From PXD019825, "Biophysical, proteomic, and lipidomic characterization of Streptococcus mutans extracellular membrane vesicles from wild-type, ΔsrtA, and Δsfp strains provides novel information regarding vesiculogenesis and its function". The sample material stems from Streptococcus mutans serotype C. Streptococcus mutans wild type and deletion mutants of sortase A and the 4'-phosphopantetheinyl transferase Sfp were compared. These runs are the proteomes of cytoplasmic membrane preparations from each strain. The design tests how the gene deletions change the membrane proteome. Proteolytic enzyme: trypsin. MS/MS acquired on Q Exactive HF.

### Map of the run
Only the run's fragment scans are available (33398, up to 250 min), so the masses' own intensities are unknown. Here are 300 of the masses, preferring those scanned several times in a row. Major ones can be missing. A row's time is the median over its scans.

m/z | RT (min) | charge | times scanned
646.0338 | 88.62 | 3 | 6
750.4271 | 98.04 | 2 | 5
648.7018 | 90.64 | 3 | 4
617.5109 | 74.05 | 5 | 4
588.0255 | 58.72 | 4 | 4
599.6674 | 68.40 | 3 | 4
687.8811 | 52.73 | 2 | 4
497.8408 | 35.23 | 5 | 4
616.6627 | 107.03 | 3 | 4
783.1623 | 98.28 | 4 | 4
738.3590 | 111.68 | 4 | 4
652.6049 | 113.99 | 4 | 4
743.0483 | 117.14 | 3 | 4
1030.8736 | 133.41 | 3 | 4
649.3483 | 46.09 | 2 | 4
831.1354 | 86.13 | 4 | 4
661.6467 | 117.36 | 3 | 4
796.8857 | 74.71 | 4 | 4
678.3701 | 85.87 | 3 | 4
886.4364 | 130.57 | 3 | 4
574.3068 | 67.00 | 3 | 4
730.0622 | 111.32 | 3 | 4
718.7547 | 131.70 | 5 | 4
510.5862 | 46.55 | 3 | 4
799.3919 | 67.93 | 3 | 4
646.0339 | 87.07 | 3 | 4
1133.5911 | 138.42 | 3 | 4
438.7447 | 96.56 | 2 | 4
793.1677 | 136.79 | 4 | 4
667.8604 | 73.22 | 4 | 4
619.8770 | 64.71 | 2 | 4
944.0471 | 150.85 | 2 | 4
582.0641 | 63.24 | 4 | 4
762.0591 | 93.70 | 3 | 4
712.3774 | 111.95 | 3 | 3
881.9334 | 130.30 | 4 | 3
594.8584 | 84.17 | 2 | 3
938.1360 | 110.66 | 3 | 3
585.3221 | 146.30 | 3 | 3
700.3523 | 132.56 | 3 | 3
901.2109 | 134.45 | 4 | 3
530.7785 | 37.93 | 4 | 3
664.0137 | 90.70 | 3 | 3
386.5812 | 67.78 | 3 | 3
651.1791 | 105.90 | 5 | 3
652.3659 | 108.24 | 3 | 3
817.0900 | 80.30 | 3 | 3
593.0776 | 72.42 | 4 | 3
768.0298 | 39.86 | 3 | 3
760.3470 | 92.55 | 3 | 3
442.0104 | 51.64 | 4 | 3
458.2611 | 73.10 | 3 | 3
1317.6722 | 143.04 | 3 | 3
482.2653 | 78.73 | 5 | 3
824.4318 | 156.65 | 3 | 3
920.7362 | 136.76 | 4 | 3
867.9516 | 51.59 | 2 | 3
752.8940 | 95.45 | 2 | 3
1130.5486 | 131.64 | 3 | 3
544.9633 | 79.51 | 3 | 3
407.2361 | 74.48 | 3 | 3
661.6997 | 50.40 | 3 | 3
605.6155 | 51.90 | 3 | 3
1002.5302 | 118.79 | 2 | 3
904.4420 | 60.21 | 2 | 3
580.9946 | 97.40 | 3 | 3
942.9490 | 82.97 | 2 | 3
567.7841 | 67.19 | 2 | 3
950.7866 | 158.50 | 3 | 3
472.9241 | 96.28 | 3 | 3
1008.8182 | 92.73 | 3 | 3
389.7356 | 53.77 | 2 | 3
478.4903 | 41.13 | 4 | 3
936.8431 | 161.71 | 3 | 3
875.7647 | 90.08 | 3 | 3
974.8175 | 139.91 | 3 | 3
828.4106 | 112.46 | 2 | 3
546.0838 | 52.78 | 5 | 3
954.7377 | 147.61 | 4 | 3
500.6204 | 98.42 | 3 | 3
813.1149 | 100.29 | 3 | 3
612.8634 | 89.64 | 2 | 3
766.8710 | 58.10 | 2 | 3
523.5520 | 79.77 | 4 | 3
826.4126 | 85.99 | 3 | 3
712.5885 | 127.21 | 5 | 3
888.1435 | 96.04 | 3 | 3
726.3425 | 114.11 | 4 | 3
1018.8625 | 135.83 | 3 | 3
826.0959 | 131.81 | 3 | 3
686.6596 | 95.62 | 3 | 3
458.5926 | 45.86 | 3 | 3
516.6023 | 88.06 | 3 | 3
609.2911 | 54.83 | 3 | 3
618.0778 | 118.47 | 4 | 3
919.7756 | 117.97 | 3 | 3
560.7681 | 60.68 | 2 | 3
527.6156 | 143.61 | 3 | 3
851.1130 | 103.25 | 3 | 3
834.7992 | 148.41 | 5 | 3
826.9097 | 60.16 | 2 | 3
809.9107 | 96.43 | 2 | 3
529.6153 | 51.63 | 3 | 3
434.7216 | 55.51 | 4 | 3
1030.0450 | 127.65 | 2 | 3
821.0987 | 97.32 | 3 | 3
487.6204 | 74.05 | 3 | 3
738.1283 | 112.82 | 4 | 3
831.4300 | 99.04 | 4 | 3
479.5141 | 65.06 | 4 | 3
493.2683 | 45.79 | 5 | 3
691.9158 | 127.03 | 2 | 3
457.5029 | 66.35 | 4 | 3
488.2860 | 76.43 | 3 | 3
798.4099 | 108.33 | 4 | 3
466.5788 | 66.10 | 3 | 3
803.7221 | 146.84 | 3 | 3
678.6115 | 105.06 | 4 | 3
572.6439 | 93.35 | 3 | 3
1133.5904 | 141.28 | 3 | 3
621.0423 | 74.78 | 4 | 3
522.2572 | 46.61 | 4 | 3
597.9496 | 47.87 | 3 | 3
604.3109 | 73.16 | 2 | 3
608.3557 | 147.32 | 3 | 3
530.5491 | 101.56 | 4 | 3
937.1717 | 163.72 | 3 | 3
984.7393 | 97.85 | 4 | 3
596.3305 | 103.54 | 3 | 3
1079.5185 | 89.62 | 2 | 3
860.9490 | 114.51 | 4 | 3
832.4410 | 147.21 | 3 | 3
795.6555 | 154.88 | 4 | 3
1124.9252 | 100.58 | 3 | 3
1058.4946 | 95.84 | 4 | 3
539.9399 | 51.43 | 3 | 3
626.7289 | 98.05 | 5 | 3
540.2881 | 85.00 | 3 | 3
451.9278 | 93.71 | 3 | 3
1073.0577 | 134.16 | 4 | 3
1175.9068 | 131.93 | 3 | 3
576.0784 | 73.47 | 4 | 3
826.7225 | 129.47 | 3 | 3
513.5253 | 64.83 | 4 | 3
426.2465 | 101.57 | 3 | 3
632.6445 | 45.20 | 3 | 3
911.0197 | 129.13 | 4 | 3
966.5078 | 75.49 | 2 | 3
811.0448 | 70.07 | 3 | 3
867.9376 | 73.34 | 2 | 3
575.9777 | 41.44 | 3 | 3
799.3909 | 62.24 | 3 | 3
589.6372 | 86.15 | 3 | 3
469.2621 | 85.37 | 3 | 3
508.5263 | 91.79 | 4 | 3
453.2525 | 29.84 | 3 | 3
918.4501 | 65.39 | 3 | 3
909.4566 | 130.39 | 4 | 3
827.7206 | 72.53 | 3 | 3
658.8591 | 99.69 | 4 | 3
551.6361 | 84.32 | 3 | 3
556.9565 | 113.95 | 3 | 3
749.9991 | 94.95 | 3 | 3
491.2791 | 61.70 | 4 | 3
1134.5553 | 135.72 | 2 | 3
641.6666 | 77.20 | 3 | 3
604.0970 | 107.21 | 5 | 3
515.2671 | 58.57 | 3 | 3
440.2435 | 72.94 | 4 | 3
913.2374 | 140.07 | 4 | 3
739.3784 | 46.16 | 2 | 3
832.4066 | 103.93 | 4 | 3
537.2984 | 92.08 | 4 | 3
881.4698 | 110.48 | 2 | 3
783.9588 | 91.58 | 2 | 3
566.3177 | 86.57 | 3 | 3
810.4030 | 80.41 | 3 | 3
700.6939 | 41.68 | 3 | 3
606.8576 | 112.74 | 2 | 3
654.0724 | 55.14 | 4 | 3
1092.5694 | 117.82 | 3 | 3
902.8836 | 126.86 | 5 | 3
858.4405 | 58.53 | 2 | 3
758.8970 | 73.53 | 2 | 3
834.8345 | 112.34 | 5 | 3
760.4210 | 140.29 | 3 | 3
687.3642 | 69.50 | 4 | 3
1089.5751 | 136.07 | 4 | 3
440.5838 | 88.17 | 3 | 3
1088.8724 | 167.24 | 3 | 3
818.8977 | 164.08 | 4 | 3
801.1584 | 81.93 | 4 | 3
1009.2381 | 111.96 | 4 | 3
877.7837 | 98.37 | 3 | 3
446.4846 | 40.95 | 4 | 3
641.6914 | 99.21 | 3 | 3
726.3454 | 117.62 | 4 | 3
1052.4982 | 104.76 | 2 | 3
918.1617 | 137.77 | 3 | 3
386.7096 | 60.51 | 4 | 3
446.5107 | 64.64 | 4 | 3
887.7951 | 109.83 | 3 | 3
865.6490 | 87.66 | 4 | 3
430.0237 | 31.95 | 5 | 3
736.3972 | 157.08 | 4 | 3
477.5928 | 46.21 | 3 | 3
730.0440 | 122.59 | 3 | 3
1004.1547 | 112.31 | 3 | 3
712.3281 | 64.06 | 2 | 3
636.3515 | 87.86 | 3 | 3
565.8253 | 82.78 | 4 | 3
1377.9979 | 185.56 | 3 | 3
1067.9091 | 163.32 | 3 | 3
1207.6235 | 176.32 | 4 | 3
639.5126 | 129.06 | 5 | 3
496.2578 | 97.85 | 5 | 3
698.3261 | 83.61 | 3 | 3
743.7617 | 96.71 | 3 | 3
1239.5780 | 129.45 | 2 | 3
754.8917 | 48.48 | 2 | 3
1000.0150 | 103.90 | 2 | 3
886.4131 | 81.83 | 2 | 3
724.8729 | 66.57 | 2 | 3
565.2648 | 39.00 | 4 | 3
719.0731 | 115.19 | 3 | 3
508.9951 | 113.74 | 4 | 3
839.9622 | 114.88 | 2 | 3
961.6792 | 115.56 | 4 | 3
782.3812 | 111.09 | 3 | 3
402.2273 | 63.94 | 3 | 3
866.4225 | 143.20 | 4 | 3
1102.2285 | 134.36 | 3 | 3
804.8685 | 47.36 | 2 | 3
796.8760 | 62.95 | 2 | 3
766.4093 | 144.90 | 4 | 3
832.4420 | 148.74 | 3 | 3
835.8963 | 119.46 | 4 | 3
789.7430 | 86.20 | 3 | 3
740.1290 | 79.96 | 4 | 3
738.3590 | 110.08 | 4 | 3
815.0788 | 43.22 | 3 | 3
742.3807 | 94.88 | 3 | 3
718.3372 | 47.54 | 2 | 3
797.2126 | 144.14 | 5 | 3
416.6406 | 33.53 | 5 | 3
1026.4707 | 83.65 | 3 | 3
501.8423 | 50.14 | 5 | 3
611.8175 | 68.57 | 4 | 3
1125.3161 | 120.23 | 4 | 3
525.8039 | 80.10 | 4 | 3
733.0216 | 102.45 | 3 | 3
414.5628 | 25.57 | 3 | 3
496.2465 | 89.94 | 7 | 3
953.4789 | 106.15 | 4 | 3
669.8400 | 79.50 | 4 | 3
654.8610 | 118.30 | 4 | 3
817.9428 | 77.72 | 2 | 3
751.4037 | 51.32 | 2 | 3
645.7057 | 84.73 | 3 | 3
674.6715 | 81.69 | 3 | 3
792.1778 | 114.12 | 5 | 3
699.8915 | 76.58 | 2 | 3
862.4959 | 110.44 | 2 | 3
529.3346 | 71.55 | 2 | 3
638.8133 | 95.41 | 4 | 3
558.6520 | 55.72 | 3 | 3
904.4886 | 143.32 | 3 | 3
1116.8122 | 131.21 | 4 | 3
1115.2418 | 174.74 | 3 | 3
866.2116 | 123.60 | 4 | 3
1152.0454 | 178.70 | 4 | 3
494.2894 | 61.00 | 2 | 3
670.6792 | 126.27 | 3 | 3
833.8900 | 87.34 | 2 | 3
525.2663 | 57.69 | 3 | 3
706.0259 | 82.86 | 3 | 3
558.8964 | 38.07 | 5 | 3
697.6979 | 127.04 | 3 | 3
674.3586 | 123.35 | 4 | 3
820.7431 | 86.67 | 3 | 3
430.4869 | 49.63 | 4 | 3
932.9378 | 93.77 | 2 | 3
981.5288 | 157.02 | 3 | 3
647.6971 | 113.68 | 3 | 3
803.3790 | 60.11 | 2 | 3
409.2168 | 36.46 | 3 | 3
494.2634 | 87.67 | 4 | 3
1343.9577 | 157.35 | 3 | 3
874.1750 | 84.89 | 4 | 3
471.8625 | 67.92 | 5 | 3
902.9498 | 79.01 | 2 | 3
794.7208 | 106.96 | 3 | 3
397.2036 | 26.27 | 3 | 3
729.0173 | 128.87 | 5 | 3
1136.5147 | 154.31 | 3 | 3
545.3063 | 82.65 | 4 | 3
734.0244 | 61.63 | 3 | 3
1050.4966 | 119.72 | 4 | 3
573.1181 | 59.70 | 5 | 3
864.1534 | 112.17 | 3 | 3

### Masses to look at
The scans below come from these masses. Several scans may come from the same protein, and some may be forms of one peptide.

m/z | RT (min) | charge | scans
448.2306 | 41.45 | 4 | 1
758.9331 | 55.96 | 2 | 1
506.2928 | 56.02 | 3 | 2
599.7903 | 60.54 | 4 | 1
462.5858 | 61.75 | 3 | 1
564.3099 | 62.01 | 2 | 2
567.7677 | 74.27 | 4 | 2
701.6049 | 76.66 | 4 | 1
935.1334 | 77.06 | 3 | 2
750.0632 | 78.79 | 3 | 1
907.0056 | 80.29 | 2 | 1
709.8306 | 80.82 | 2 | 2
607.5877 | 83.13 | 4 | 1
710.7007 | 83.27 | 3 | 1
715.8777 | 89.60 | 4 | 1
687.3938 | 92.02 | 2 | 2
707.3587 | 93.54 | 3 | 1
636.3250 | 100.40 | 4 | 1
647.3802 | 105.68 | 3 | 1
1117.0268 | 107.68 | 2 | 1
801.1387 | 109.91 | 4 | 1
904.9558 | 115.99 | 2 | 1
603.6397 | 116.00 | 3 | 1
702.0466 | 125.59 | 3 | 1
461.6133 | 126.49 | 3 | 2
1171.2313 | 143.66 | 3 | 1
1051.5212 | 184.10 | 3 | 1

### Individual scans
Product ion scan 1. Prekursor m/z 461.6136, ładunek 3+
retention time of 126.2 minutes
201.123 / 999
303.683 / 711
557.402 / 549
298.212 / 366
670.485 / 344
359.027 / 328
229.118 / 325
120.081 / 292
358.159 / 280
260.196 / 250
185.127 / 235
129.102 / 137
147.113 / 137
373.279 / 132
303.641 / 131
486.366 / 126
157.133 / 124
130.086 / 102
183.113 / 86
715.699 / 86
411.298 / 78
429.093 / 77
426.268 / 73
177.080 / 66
What each peak is: y1 +K at 147.113, y2 +L at 260.196, y3 +I at 373.279, y4 +L at 486.366, y5 +A at 557.402, y6 +L at 670.485, b2 +DL at 229.118, b3 +E at 358.159, y1-H2O at 129.102, y1-NH3 at 130.086, a2 at 201.123, AL-CO internal at 157.133, AL internal at 185.127, LAL internal at 298.212, LALI internal at 411.298
Hits:
#1 DLEVQGALALILK (99%)
Source protein: Formate--tetrahydrofolate ligase (fhs, Q59925)

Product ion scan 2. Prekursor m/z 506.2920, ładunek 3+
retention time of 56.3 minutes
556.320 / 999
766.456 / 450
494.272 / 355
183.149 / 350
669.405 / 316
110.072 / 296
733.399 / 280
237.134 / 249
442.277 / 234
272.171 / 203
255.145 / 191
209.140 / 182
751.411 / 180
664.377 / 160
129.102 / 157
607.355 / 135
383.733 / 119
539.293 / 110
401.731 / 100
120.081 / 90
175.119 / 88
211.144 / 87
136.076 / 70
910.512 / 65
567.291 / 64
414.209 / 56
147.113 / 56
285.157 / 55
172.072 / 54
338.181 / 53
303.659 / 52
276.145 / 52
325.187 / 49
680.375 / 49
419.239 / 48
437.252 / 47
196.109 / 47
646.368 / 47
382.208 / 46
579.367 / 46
What each peak is: y1 +R at 175.119, y2 +P at 272.171, y4 +GI at 442.277, y5 +N at 556.320, y6 +I at 669.405, y7 +P at 766.456, y7++ at 383.733, y9 +GS at 910.512, b2 +HV at 237.134, b3 +T at 338.181, b4 +V at 437.252, b5 +G at 494.272, b6 +L at 607.355, b7 +G at 664.377, b8 +S at 751.411, y2-NH3 at 255.145, y5-NH3 at 539.293, b4-H2O at 419.239, b7-H2O at 646.368, b8-H2O at 733.399, a2 at 209.140, NG internal at 172.072, PI-CO internal at 183.149, PI internal at 211.144, ING internal at 285.157, PIN internal at 325.187, PING internal at 382.208, immonium H at 110.072
Hits:
#1 HVTVGLGSPINGIPR (99%)
Source protein: Formate--tetrahydrofolate ligase (fhs, Q59925)

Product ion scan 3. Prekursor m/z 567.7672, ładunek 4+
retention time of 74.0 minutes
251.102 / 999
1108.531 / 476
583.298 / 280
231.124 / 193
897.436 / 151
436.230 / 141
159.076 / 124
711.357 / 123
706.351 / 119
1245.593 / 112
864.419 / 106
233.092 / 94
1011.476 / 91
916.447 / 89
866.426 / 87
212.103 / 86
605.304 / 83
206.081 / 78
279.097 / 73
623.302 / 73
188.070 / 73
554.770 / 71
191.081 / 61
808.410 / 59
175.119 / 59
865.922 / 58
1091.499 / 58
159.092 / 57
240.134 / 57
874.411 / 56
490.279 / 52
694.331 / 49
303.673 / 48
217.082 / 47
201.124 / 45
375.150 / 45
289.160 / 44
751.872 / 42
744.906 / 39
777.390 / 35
What each peak is: y1 +R at 175.119, y2 +N at 289.160, y3 +F at 436.230, y4 +F at 583.298, y5 +Q at 711.357, y6 +W at 897.436, y7 +N at 1011.476, y8 +P at 1108.531, y8++ at 554.770, y9 +H at 1245.593, y9++ at 623.302, y11++ +EK at 751.872, y12++ +I at 808.410, y13++ +D at 865.922, y14++ +T at 916.447, b2 +DY at 279.097, y5-NH3 at 694.331, y8-NH3 at 1091.499, a2 at 251.102, SA internal at 159.076, PN internal at 212.103, TD internal at 217.082, SATD internal at 375.150, immonium W at 159.092, y13++ iso1 at 866.426
Hits:
#1 DYSATDIEKHPNWQFFNR (99%)
Source protein: YfhO family protein (IGS65_007125, A0AAX1K1T0)

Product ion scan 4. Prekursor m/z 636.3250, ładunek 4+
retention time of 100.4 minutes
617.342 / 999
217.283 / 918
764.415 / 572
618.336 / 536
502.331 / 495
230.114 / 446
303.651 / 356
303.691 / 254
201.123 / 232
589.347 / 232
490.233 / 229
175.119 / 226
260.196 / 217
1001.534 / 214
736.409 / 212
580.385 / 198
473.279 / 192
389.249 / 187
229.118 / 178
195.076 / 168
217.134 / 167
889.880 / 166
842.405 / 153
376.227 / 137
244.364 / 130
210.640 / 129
What each peak is: y1 +R at 175.119, y3 +TI at 389.249, y4 +I at 502.331, y6 +FD at 764.415, b2 +TQ at 230.114, y9-H2O at 1001.534
Hits:
#1 TQYSFSDDPKLLGAPTGFDITIR (60%)
Source protein: Formate--tetrahydrofolate ligase (fhs, Q59925), if the peptide is right

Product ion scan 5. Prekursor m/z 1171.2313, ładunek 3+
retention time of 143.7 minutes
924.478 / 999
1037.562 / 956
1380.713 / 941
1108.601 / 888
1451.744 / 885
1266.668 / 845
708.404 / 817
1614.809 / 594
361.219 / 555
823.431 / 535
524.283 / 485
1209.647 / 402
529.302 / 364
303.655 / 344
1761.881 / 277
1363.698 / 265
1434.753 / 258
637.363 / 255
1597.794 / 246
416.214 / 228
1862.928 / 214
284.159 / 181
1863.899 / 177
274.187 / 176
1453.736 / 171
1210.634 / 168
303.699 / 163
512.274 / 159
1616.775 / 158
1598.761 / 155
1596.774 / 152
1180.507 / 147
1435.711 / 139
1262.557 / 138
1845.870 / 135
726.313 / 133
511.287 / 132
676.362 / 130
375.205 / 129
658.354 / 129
What each peak is: y2 +VR at 274.187, y3 +S at 361.219, y4 +Y at 524.283, y5 +L at 637.363, y6 +A at 708.404, y7 +D at 823.431, y8 +T at 924.478, y9 +L at 1037.562, y10 +A at 1108.601, y11 +T at 1209.647, y12 +G at 1266.668, y13 +N at 1380.713, y14 +A at 1451.744, y15 +Y at 1614.809, y16 +F at 1761.881, y17 +T at 1862.928, b4 at 416.214, b5 +L at 529.302, b6 +F at 676.362, y15-NH3 at 1597.794, b3-H2O at 284.159, b5-H2O at 511.287, b5-NH3 at 512.274, b6-H2O at 658.354, NLF internal at 375.205
Hits:
#1 STINLFNSMGDVGGNAATFYANGTALTDALYSVR (99%)
Source protein: YfhO family protein (IGS65_007125, A0AAX1K1T0)

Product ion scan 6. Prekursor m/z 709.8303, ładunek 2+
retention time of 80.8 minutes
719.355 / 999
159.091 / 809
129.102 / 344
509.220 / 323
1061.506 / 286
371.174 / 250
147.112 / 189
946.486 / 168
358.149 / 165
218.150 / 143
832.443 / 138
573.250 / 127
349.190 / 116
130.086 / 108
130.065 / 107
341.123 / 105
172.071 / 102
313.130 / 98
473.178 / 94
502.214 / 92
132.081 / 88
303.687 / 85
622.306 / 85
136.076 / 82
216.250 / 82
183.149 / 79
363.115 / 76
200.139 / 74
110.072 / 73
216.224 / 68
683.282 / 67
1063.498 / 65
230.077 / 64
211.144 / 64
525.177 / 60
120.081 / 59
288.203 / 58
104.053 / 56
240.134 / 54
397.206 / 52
What each peak is: y1 +K at 147.112, y2 +A at 218.150, y3 +M at 349.190, y4 +C[Carbamidomethyl] at 509.220, y5 +I at 622.306, y6 +P at 719.355, y7 +L at 832.443, y8 +N at 946.486, y9 +D at 1061.506, b2 +NG at 172.071, b3 +W at 358.149, b4 +D at 473.178, y1-H2O at 129.102, y1-NH3 at 130.086, y2-H2O at 200.139, b3-NH3 at 341.123, b6-NH3 at 683.282, LP-CO internal at 183.149, LP internal at 211.144, DN internal at 230.077, C[Carbamidomethyl]MA internal at 363.115, PIC[Carbamidomethyl] internal at 371.174, PIC[Carbamidomethyl]M internal at 502.214, PIC[Carbamidomethyl]MA internal at 573.250, immonium M at 104.053, immonium W at 159.091
Hits:
#1 NGWDNLPIC[Carbamidomethyl]MAK (99%)
Source protein: Formate--tetrahydrofolate ligase (fhs, Q59925)

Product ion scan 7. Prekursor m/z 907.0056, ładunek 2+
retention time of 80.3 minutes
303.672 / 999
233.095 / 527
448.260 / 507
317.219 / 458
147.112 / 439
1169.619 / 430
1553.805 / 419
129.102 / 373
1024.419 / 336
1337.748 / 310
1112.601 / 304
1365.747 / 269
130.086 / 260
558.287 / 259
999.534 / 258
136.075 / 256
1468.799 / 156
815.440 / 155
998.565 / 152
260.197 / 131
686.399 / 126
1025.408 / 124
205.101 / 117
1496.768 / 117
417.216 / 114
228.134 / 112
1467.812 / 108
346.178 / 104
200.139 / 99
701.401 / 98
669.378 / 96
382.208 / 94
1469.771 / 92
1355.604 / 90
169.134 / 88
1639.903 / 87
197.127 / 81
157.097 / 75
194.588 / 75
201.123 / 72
What each peak is: y1 +K at 147.112, y2 +I at 260.197, y3 +G at 317.219, y4 +M at 448.260, y7 +GPV at 701.401, y10 +PSL at 998.565, y14 at 1467.812, b2 +TM at 233.095, b3 +I at 346.178, b4 +A at 417.216, b6 +IR at 686.399, b7 +E at 815.440, b9 +PS at 999.534, b10 +L at 1112.601, b11 +G at 1169.619, b13 +PV at 1365.747, b14 +M at 1496.768, b15 +G at 1553.805, y1-H2O at 129.102, y1-NH3 at 130.086, b6-NH3 at 669.378, a2 at 205.101, a13 at 1337.748, a14 at 1468.799, PV-CO internal at 169.134, PV internal at 197.127, SL internal at 201.123
Hits:
#1 TMIAIREPSLGPVMGIK (99%)
Source protein: Formate--tetrahydrofolate ligase (fhs, Q59925)

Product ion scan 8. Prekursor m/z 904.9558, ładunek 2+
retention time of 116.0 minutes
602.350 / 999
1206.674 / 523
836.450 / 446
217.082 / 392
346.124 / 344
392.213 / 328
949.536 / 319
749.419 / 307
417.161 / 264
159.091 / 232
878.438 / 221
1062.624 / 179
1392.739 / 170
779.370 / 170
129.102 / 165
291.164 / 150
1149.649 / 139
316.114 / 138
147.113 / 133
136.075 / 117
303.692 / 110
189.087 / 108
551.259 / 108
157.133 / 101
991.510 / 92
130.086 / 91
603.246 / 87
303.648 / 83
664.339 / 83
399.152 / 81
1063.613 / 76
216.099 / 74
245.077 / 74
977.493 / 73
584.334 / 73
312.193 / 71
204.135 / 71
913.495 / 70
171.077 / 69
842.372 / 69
What each peak is: y1 +K at 147.113, y2 +G at 204.135, y3 +S at 291.164, y4 +T at 392.213, y6 +PI at 602.350, y7 +F at 749.419, y8 +S at 836.450, y9 +L at 949.536, y10 +L at 1062.624, y11 +S at 1149.649, y12 +G at 1206.674, y13 +W at 1392.739, b2 +TD at 217.082, b3 +E at 346.124, b4 +A at 417.161, b5 +W at 603.246, y1-H2O at 129.102, y1-NH3 at 130.086, y6-H2O at 584.334, b4-H2O at 399.152, b8-H2O at 842.372, a2 at 189.087, DE internal at 245.077, PIT internal at 312.193, DEA internal at 316.114, immonium W at 159.091
Hits:
#1 TDEAWGSLLSFPITSGK (99%)
Source protein: YfhO family protein (IGS65_007125, A0AAX1K1T0)

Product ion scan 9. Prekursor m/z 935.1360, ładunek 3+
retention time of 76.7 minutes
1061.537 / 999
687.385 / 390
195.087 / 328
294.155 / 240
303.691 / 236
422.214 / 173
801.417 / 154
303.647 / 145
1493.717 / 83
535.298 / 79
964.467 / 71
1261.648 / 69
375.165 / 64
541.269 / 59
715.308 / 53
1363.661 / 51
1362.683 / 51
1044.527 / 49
What each peak is: y6 at 687.385, y7 +N at 801.417, y9 +PY at 1061.537, y11 +SI at 1261.648, y12 +T at 1362.683, y13 +M at 1493.717, b2 +GH at 195.087, b3 +V at 294.155, b4 +Q at 422.214, b5 +I at 535.298, y9-NH3 at 1044.527, PYN internal at 375.165
Hits:
#1 GHVQITDKSNVMMTSIPYNPGWTVK (90%)
Source protein: YfhO family protein (IGS65_007125, A0AAX1K1T0)

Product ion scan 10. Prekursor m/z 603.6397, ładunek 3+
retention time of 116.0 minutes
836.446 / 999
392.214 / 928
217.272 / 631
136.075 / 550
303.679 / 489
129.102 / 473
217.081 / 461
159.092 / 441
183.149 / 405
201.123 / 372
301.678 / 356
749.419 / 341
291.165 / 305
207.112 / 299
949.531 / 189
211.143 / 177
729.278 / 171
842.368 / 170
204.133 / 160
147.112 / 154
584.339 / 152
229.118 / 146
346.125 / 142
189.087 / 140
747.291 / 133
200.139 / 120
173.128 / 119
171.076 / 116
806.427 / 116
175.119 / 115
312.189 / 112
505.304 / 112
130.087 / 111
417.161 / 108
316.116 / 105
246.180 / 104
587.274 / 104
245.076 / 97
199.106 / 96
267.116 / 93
The same neutral mass as scan 8, in a different charge state and at about the same time. Recurring here: scan 8's b4, y1, y2, y3, y4, y7, y8 and y9.
What each peak is: y1 +K at 147.112, y2 +G at 204.133, y3 +S at 291.165, y4 +T at 392.214, y5 +I at 505.304, y6++ +P at 301.678, y7 +F at 749.419, y8 +S at 836.446, y9 +L at 949.531, b2 +TD at 217.081, b3 +E at 346.125, b4 +A at 417.161, b7 +WGS at 747.291, y1-H2O at 129.102, y1-NH3 at 130.087, y6-H2O at 584.339, b7-H2O at 729.278, b8-H2O at 842.368, a2 at 189.087, SL-CO internal at 173.128, PI-CO internal at 183.149, SL internal at 201.123, PI internal at 211.143, DE internal at 245.076, PIT internal at 312.189, DEA internal at 316.116, immonium W at 159.092
Hits:
#1 TDEAWGSLLSFPITSGK (99%)
Source protein: YfhO family protein (IGS65_007125, A0AAX1K1T0)

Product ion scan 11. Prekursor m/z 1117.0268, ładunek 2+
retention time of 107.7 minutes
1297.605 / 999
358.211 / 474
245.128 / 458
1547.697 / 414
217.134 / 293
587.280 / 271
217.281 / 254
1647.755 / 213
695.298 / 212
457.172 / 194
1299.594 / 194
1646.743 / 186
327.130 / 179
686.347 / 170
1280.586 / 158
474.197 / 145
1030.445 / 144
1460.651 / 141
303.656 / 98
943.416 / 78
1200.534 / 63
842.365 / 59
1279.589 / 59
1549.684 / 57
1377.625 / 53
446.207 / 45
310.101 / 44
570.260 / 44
What each peak is: y6 at 695.298, y7 +F at 842.365, y8 +T at 943.416, y9 +S at 1030.445, y11 +GL at 1200.534, y12 +P at 1297.605, y13 +Y at 1460.651, y14 +S at 1547.697, y15 +V at 1646.743, b3 +NDP at 327.130, b4 +F at 474.197, b5 +L at 587.280, b6 +V at 686.347, y12-H2O at 1279.589, y12-NH3 at 1280.586, b3-NH3 at 310.101, b4-NH3 at 457.172, b5-NH3 at 570.260, PF-CO internal at 217.134, PF internal at 245.128, PFL internal at 358.211, y15 iso1 at 1647.755
Hits:
#1 NDPFLVSYPGLSTFSSNMEK (99%)
Source protein: YfhO family protein (IGS65_007125, A0AAX1K1T0)

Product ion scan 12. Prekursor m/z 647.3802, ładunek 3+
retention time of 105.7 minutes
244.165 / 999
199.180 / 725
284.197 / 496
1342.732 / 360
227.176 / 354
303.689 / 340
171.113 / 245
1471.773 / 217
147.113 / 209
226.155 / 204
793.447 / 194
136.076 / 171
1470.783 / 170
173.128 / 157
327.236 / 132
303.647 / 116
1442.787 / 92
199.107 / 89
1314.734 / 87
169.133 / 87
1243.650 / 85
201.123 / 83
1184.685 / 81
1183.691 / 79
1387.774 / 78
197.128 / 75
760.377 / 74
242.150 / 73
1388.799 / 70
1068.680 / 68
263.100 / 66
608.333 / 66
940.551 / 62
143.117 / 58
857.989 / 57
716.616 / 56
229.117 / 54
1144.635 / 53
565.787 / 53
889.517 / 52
What each peak is: y1 +K at 147.113, y2 +P at 244.165, y9 at 1068.680, y10 +D at 1183.691, y12 +GF at 1387.774, y14++ +PT at 793.447, b2 +LL at 227.176, b3 +G at 284.197, y2-H2O at 226.155, a2 at 199.180, LG-CO internal at 143.117, VP-CO internal at 169.133, LG internal at 171.113, VP internal at 197.128, PT internal at 199.107, DI-CO internal at 201.123, DI internal at 229.117, LGA internal at 242.150, FD internal at 263.100, y10 iso1 at 1184.685
Hits:
#1 LLGAPTGFDITIRELVPK (90%)
Source protein: Formate--tetrahydrofolate ligase (fhs, Q59925)

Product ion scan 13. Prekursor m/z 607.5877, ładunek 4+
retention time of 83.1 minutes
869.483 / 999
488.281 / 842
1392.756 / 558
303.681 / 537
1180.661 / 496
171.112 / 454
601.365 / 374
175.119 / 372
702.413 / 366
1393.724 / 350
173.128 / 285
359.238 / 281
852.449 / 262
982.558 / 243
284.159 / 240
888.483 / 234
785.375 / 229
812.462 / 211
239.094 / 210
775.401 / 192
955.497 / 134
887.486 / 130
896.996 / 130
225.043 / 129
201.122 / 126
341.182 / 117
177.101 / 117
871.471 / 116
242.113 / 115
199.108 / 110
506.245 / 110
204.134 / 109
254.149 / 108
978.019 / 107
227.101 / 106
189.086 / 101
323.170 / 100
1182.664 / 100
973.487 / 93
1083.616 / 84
What each peak is: no assignments
Hits: no confident match

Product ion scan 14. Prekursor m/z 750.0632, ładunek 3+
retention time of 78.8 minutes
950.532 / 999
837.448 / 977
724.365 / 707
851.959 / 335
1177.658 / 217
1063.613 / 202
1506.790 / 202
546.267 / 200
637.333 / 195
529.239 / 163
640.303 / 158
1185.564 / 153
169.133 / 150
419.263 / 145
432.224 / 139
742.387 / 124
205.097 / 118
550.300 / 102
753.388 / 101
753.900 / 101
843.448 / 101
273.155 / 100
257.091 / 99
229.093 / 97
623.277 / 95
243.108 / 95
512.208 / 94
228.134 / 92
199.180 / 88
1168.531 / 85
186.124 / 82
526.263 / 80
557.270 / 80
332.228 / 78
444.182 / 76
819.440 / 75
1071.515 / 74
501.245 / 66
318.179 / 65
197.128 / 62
What each peak is: y3 +GKK at 332.228, y4 +S at 419.263, y5 +M at 550.300, y6 +S at 637.333, y7 +S at 724.365, y8 +L at 837.448, y9 +I at 950.532, y10 +I at 1063.613, y11 +N at 1177.658, y14 +SNQ at 1506.790, y14++ at 753.900, y16++ +PV at 851.959, b2 +FG at 205.097, b3 +I at 318.179, b4 +N at 432.224, b5 +N at 546.267, b7 +PV at 742.387, b10 +SNQ at 1071.515, b11 +N at 1185.564, y8-H2O at 819.440, y16-NH3++ at 843.448, b5-NH3 at 529.239, b11-NH3 at 1168.531, PV-CO internal at 169.133, GK internal at 186.124, PV internal at 197.128, IN internal at 228.134, NN internal at 229.093, NQ internal at 243.108, SGK internal at 273.155, SNQN internal at 444.182, PVSNQ internal at 526.263, PVSNQN internal at 640.303
Hits:
#1 FGINNPVSNQNIILSSMSGKK (99%)
Source protein: YfhO family protein (IGS65_007125, A0AAX1K1T0)

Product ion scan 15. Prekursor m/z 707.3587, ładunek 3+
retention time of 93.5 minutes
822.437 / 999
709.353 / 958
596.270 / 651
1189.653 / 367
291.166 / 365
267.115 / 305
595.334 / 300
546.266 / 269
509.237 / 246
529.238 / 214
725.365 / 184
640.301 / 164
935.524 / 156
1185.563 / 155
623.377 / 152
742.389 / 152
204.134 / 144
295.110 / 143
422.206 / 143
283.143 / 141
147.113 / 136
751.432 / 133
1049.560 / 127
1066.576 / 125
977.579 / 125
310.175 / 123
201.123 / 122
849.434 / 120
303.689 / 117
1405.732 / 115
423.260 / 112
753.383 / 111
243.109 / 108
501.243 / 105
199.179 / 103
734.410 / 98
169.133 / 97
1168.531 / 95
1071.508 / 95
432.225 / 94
Against scan 14, this peptide measures about 128.11 Da lighter. Shared peaks include that scan's b4, b5, b7 and b11. Shifted by that mass: that scan's y9 to 822.437 (y8 here), y11 to 1049.560 (y10 here).
What each peak is: y1 +K at 147.113, y2 +G at 204.134, y3 +S at 291.166, y4 +M at 422.206, y5 +S at 509.237, y6 +S at 596.270, y7 +L at 709.353, y8 +I at 822.437, y9 +I at 935.524, y10 +N at 1049.560, b4 at 432.225, b5 +N at 546.266, b7 +PV at 742.389, b11 at 1185.563, b5-NH3 at 529.238, b7-NH3 at 725.365, b11-NH3 at 1168.531, LS internal at 201.123, NQ internal at 243.109, PVSNQN internal at 640.301
Hits:
#1 FGINNPVSNQNIILSSMSGK (90%)
Source protein: YfhO family protein (IGS65_007125, A0AAX1K1T0)

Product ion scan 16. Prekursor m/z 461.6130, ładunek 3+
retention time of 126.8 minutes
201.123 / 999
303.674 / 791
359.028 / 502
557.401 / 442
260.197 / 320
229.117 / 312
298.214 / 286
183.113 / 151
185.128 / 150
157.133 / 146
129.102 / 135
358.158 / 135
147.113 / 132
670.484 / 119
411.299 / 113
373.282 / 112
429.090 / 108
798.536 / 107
Same precursor as scan 1. Recurring here: that scan's b2, b3, y1, y2, y3, y5 and y6.
What each peak is: y1 +K at 147.113, y2 +L at 260.197, y3 +I at 373.282, y5 +AL at 557.401, y6 +L at 670.484, y8 +GA at 798.536, b2 +DL at 229.117, b3 +E at 358.158, y1-H2O at 129.102, a2 at 201.123, AL-CO internal at 157.133, AL internal at 185.128, LAL internal at 298.214
Hits:
#1 DLEVQGALALILK (99%)
Source protein: Formate--tetrahydrofolate ligase (fhs, Q59925)

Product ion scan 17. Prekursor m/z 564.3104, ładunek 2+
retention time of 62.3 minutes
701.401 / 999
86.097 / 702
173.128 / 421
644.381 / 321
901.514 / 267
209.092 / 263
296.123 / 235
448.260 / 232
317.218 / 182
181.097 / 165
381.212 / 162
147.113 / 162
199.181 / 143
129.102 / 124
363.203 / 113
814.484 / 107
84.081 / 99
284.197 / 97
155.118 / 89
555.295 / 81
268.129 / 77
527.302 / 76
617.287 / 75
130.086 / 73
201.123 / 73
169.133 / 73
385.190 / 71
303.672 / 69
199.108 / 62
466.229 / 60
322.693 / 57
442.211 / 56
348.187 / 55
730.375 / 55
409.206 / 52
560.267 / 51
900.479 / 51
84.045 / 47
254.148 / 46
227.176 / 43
Against scan 7, this peptide measures about 685.39 Da lighter. Recurring here: that scan's y1, y3, y4 and y7.
What each peak is: y1 +K at 147.113, y3 +GI at 317.218, y4 +M at 448.260, y6 +PV at 644.381, y6++ at 322.693, y7 +G at 701.401, y8 +L at 814.484, y9 +S at 901.514, y1-H2O at 129.102, y1-NH3 at 130.086, b2-H2O at 209.092, b3-H2O at 296.123, b4-H2O at 409.206, b5-H2O at 466.229, a2 at 199.108, SL-CO internal at 173.128, SL internal at 201.123, GPV internal at 254.148, GPVM internal at 385.190, immonium E-H2O at 84.045, immonium K-NH3 at 84.081, immonium L/I at 86.097
Hits:
#1 EPSLGPVMGIK (99%)
Source protein: Formate--tetrahydrofolate ligase (fhs, Q59925)

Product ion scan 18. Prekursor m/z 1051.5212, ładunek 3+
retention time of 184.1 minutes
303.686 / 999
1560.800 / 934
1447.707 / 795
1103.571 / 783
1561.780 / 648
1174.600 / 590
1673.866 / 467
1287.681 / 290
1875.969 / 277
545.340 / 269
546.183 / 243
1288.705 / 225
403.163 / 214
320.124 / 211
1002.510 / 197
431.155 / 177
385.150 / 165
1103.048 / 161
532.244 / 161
What each peak is: y4 at 545.340, y8 at 1002.510, y9 +T at 1103.571, y10 +A at 1174.600, y11 +L at 1287.681, y12 +C[Carbamidomethyl] at 1447.707, y13 +L at 1560.800, y14 +I at 1673.866, y16 +MA at 1875.969, y19++ +SEI at 1103.048, b4-H2O at 431.155, b5-H2O at 546.183, DGF internal at 320.124
Hits:
#1 EDGFDITVASEIMAILC[Carbamidomethyl]LATNVEDLKER (90%)
Source protein: Formate--tetrahydrofolate ligase (fhs, Q59925)

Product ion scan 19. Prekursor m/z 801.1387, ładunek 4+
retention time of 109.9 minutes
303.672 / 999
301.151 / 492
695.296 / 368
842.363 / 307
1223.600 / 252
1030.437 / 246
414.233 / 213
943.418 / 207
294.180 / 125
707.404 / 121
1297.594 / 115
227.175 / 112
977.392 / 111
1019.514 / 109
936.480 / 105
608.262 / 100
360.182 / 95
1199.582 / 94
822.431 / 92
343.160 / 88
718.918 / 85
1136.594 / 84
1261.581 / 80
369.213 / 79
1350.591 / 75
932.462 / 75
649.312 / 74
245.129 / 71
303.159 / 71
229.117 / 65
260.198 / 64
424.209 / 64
Relative to scan 11, the neutral mass is about 968.49 Da heavier. Recurring here: that scan's y6, y7, y8, y9 and y12.
What each peak is: y5 at 608.262, y6 +S at 695.296, y7 +F at 842.363, y8 +T at 943.418, y9 +S at 1030.437, y12 +PGL at 1297.594, y12++ at 649.312
Hits:
#1 VGSSFLYSKNDPFLVSYPGLSTFSSNMEK (60%)
Source protein: YfhO family protein (IGS65_007125, A0AAX1K1T0), if the peptide is right

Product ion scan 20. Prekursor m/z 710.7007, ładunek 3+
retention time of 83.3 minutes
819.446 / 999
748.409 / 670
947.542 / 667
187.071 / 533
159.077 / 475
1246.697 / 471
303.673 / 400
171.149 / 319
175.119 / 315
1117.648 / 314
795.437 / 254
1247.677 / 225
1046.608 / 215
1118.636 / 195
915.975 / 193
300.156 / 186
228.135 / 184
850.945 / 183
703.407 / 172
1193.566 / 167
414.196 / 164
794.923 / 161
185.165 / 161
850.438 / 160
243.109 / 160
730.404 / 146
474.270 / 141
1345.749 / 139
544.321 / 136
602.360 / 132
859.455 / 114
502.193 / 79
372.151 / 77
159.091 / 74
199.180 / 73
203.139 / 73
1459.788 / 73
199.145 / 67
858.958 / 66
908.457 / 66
What each peak is: y1 +R at 175.119, y5 at 544.321, y7 +GF at 748.409, y8 +A at 819.446, y9 +K at 947.542, y9++ at 474.270, y10 +V at 1046.608, y11 +A at 1117.648, y12 +E at 1246.697, y13 +V at 1345.749, y14 +N at 1459.788, y14++ at 730.404, y15++ +E at 794.923, y16++ +Q at 858.958, y17++ +N at 915.975, b2 +DA at 187.071, b3 +L at 300.156, b4 +N at 414.196, y16-NH3++ at 850.438, a2 at 159.077, LN internal at 228.135, NQ internal at 243.109, NQE internal at 372.151, y16-NH3++ iso1 at 850.945, y16++ iso1 at 859.455
Hits:
#1 DALNQENVEAVKAGFANLAR (99%)
Source protein: Formate--tetrahydrofolate ligase (fhs, Q59925)

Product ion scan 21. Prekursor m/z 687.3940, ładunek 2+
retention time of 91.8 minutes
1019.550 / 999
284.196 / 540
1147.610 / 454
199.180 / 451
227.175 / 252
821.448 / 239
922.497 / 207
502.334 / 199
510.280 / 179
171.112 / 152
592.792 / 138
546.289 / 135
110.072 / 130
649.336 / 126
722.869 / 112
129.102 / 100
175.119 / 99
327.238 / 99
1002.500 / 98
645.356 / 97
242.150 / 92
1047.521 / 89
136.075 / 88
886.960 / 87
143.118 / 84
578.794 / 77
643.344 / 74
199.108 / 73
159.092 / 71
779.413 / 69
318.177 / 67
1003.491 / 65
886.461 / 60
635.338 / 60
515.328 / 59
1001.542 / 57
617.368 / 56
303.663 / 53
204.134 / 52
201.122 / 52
Against scan 12, this peptide measures about 566.35 Da lighter. Shared peaks include that scan's b2 and b3. Shifted by that mass, divided by the ion's charge: scan 12's y9 to 502.334 (y4 here), y14++ to 510.280 (y9++ here).
What each peak is: y1 +R at 175.119, y4 +ITI at 502.334, y7 +GFD at 821.448, y8 +T at 922.497, y9 +P at 1019.550, y9++ at 510.280, y11 +GA at 1147.610, b2 +LL at 227.175, b3 +G at 284.196, y9-H2O at 1001.542, a2 at 199.180, LG-CO internal at 143.118, LG internal at 171.112, PT internal at 199.108, LGA internal at 242.150
Hits:
#1 LLGAPTGFDITIR (99%)
Source protein: Formate--tetrahydrofolate ligase (fhs, Q59925)
Further peaks fit a co-eluting peptide: FRVVSGASENHLFLVDVTQVVENGK, 4+, precursor 686.86. Ions: y2 at 204.134, y3 at 318.177, y5 at 546.289, y6 at 645.356, b10 at 1047.521

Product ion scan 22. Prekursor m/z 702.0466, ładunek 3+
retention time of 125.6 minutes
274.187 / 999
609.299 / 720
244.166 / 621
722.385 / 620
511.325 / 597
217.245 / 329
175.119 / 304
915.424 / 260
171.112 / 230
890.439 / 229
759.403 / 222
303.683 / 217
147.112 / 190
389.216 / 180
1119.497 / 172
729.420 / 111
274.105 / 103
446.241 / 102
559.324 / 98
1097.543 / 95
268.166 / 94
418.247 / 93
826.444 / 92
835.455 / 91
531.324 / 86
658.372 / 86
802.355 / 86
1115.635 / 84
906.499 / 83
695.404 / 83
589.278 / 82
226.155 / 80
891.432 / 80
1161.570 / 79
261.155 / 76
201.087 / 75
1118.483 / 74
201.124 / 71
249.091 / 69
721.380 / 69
What each peak is: y1 +K at 147.112, y2 +P at 244.166, y5 +PGL at 511.325, y6 +M[Oxidation] at 658.372, y7 +T at 759.403, y8 +M at 890.439, y11 +GDV at 1161.570, b2 +LG at 171.112, b5 +AGF at 446.241, b6 +I at 559.324, b8 +VA at 729.420, y2-H2O at 226.155, y7-CH4SO at 695.404, a5 at 418.247, PGL internal at 268.166, TGD internal at 274.105, AGFI internal at 389.216
Hits:
#1 LGAGFIVALTGDVMTM[Oxidation]PGLPK (98%)
Source protein: Formate--tetrahydrofolate ligase (fhs, Q59925)

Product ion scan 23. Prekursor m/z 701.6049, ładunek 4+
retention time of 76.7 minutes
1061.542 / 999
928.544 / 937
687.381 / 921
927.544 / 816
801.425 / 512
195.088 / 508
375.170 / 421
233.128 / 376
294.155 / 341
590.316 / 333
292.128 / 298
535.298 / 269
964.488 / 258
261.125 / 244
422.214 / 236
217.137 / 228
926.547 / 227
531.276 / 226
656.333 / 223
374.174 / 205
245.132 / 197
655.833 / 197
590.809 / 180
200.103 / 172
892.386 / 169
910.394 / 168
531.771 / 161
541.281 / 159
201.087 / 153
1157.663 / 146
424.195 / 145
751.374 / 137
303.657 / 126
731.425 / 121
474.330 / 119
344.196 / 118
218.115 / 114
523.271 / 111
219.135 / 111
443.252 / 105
The same neutral mass as scan 9, at another charge and at about the same time. Shared peaks include that scan's b2, b3, b4, b5, y6, y7 and y9.
What each peak is: y6 at 687.381, y6++ at 344.196, y7 +N at 801.425, y8 +Y at 964.488, y9 +P at 1061.542, y9++ at 531.276, b2 +GH at 195.088, b3 +V at 294.155, b4 +Q at 422.214, b5 +I at 535.298, b7 +TD at 751.374, b11++ at 590.316, b12++ +M at 655.833, b10-H2O++ at 531.771, PY-CO internal at 233.128, PY internal at 261.125, b12++ iso1 at 656.333
Hits:
#1 GHVQITDKSNVMMTSIPYNPGWTVK (90%)
Source protein: YfhO family protein (IGS65_007125, A0AAX1K1T0)

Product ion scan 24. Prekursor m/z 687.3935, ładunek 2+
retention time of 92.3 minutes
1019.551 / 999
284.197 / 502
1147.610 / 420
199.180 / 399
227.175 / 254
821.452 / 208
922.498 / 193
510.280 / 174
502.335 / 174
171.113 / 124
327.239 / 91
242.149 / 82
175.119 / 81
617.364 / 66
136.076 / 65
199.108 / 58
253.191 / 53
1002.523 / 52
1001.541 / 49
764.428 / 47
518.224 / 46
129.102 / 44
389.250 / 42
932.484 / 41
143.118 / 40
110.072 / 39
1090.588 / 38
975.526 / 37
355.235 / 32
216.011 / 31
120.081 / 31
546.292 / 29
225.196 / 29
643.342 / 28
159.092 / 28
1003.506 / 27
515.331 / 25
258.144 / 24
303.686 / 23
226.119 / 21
Same precursor as scan 21. Recurring here: scan 21's b3, y1, y4, y7, y8, y9, y9++ and y11.
What each peak is: y1 +R at 175.119, y3 +TI at 389.250, y4 +I at 502.335, y5 +D at 617.364, y6 +F at 764.428, y7 +G at 821.452, y8 +T at 922.498, y9 +P at 1019.551, y9++ at 510.280, y10 +A at 1090.588, y11 +G at 1147.610, b2 +LL at 227.175, b3 +G at 284.197, b4 +A at 355.235, y9-H2O at 1001.541, y9-NH3 at 1002.523, a2 at 199.180, a4 at 327.239, LG-CO internal at 143.118, LG internal at 171.113, PT internal at 199.108, GAP internal at 226.119, LGA internal at 242.149, PTGFD internal at 518.224, immonium F at 120.081
Hits:
#1 LLGAPTGFDITIR (99%)
Source protein: Formate--tetrahydrofolate ligase (fhs, Q59925)

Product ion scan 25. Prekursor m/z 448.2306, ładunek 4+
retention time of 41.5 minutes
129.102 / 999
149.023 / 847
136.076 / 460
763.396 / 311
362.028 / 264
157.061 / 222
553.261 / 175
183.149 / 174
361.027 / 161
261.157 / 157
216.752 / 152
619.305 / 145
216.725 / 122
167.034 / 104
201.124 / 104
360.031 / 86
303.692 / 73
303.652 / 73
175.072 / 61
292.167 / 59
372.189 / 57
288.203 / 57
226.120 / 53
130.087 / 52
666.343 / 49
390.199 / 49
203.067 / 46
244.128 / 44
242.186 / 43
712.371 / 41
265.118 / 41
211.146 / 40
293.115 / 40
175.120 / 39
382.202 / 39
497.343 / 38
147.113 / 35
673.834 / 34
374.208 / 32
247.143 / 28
What each peak is: y1 +K at 147.113, y2 +N at 261.157, y3 +E at 390.199, y4 +Y at 553.261, y5 +I at 666.343, y6 +P at 763.396, y6++ at 382.202, y10++ at 673.834, b2 +SD at 203.067, y1-H2O at 129.102, y1-NH3 at 130.087, y2-NH3 at 244.128, y3-H2O at 372.189, a2 at 175.072, PIY internal at 374.208, immonium Y at 136.076
Hits:
#1 SDLKEYYKPIYENK (99%)
Source protein: YfhO family protein (IGS65_007125, A0AAX1K1T0)

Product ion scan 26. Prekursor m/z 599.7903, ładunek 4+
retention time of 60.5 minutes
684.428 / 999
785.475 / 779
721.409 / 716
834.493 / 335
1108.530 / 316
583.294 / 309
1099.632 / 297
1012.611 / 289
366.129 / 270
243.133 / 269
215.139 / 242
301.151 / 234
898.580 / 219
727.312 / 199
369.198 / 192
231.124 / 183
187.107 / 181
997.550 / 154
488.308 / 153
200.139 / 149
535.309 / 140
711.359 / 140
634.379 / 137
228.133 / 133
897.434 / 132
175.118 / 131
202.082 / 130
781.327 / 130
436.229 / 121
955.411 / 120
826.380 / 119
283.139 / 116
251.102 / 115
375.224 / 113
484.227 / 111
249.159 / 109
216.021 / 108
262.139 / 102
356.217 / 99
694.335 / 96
Against scan 3, the neutral mass is about 128.09 Da heavier. Shared peaks include that scan's y1, y3, y4, y5, y6 and y8.
What each peak is: y1 +R at 175.118, y3 +FN at 436.229, y4 +F at 583.294, y5 +Q at 711.359, y6 +W at 897.434, y8 +PN at 1108.530, b5++ at 283.139, b7 +TD at 781.327, y5-NH3 at 694.335
Hits:
#1 KDYSATDIEKHPNWQFFNR (90%)
Source protein: YfhO family protein (IGS65_007125, A0AAX1K1T0)

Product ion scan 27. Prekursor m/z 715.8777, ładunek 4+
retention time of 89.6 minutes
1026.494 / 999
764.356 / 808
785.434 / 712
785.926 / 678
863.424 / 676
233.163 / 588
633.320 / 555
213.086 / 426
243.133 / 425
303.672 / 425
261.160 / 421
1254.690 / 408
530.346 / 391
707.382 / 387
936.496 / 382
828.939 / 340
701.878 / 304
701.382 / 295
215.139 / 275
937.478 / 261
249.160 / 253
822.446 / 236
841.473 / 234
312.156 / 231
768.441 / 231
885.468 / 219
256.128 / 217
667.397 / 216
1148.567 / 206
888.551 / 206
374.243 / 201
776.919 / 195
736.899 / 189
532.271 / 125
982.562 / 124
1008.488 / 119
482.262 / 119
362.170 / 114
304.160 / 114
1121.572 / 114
What each peak is: no assignments
Hits: not identified
A peptide near this m/z would explain some peaks: IEAPAPVESNIYVMTVEER, 3+, precursor 716.36. Ions: b2 at 243.133, y2 at 304.160, b5 at 482.262, y4 at 532.271, y5 at 633.320, y6 at 764.356, y7 at 863.424, y8 at 1026.494

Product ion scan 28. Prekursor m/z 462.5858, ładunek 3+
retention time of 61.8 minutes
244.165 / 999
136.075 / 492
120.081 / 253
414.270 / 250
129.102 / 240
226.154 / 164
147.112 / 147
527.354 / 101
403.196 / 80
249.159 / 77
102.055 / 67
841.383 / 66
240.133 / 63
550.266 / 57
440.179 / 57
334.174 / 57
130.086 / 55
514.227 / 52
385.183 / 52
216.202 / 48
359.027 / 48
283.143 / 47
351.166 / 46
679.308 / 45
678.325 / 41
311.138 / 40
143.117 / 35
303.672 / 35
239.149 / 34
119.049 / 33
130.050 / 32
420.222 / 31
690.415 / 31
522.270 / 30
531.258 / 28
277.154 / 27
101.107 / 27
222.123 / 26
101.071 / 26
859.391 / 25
What each peak is: y1 +K at 147.112, y2 +P at 244.165, y4 +GI at 414.270, y5 +I at 527.354, y6 +Y at 690.415, b3 +QKY at 420.222, b6 +FEY at 859.391, y1-H2O at 129.102, y1-NH3 at 130.086, y2-H2O at 226.154, b2-H2O at 239.149, b2-NH3 at 240.133, b2-H2O++ at 120.081, b3-NH3 at 403.196, b4-NH3 at 550.266, b5-H2O at 678.325, b5-NH3 at 679.308, b6-H2O at 841.383, a1 at 101.071, YI-CO internal at 249.159, YI internal at 277.154, YF-CO internal at 283.143, YF internal at 311.138, YIG internal at 334.174, YFE internal at 440.179, immonium K at 101.107, immonium E at 102.055, immonium Y at 136.075
Hits:
#1 QKYFEYIGIPK (99%)
Source protein: YfhO family protein (IGS65_007125, A0AAX1K1T0)

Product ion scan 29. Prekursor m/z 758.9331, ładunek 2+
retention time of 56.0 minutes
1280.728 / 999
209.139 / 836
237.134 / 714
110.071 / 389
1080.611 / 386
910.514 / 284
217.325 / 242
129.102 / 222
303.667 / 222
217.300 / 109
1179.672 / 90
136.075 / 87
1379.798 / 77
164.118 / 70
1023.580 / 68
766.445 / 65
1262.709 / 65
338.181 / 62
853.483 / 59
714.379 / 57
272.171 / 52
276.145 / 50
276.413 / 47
Same neutral mass as scan 2, in a different charge state and at about the same time. Shared peaks include scan 2's b2, b3, y2, y7 and y9.
What each peak is: y2 +PR at 272.171, y7 at 766.445, y8 +S at 853.483, y9 +G at 910.514, y10 +L at 1023.580, y11 +G at 1080.611, y12 +V at 1179.672, y13 +T at 1280.728, y14 +V at 1379.798, b2 +HV at 237.134, b3 +T at 338.181, y13-H2O at 1262.709, a2 at 209.139, immonium H at 110.071
Hits:
#1 HVTVGLGSPINGIPR (99%)
Source protein: Formate--tetrahydrofolate ligase (fhs, Q59925)

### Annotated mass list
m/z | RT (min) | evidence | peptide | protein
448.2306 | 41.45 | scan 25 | SDLKEYYKPIYENK | YfhO family protein (A0AAX1K1T0)
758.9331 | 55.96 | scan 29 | HVTVGLGSPINGIPR | fhs
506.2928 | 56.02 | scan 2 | HVTVGLGSPINGIPR | fhs
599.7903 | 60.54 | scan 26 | KDYSATDIEKHPNWQFFNR | YfhO family protein (A0AAX1K1T0)
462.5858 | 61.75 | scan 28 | QKYFEYIGIPK | YfhO family protein (A0AAX1K1T0)
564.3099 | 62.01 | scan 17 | EPSLGPVMGIK | fhs
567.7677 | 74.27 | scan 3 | DYSATDIEKHPNWQFFNR | YfhO family protein (A0AAX1K1T0)
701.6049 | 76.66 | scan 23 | GHVQITDKSNVMMTSIPYNPGWTVK | YfhO family protein (A0AAX1K1T0)
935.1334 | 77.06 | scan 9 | GHVQITDKSNVMMTSIPYNPGWTVK | YfhO family protein (A0AAX1K1T0)
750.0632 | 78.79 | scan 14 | FGINNPVSNQNIILSSMSGKK | YfhO family protein (A0AAX1K1T0)
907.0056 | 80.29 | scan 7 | TMIAIREPSLGPVMGIK | fhs
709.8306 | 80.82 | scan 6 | NGWDNLPIC[Carbamidomethyl]MAK | fhs
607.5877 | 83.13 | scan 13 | unassigned | -
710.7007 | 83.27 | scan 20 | DALNQENVEAVKAGFANLAR | fhs
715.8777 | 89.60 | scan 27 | unassigned | -
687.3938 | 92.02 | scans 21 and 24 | LLGAPTGFDITIR | fhs
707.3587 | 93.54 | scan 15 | FGINNPVSNQNIILSSMSGK | YfhO family protein (A0AAX1K1T0)
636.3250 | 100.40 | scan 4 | TQYSFSDDPKLLGAPTGFDITIR (uncertain) | fhs, if the peptide is right
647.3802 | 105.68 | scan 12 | LLGAPTGFDITIRELVPK | fhs
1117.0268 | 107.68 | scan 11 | NDPFLVSYPGLSTFSSNMEK | YfhO family protein (A0AAX1K1T0)
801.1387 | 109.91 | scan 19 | VGSSFLYSKNDPFLVSYPGLSTFSSNMEK (uncertain) | YfhO family protein (A0AAX1K1T0), if the peptide is right
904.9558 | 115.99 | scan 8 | TDEAWGSLLSFPITSGK | YfhO family protein (A0AAX1K1T0)
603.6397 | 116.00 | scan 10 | TDEAWGSLLSFPITSGK | YfhO family protein (A0AAX1K1T0)
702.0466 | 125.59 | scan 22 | LGAGFIVALTGDVMTM[Oxidation]PGLPK | fhs
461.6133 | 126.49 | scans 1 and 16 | DLEVQGALALILK | fhs
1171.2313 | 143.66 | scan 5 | STINLFNSMGDVGGNAATFYANGTALTDALYSVR | YfhO family protein (A0AAX1K1T0)
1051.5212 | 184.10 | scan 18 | EDGFDITVASEIMAILC[Carbamidomethyl]LATNVEDLKER | fhs

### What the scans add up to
- Scans 1, 2, 6, 7, 12, 16, 17, 18, 20, 21, 22, 24 and 29: 10 peptides of Formate--tetrahydrofolate ligase (fhs, Q59925). These scans cover residues 89-105, 176-218, 237-249, 343-362, 477-488 and 499-537 of its 556 residues. Scan 4 may belong here too.
- Scans 3, 5, 8, 9, 10, 11, 14, 15, 23, 25, 26 and 28: 10 peptides of YfhO family protein (IGS65_007125, A0AAX1K1T0). These scans cover residues 593-646, 652-670, 675-688, 714-745, 883-907 and 915-931 of its 974 residues. Scan 19 may belong here too.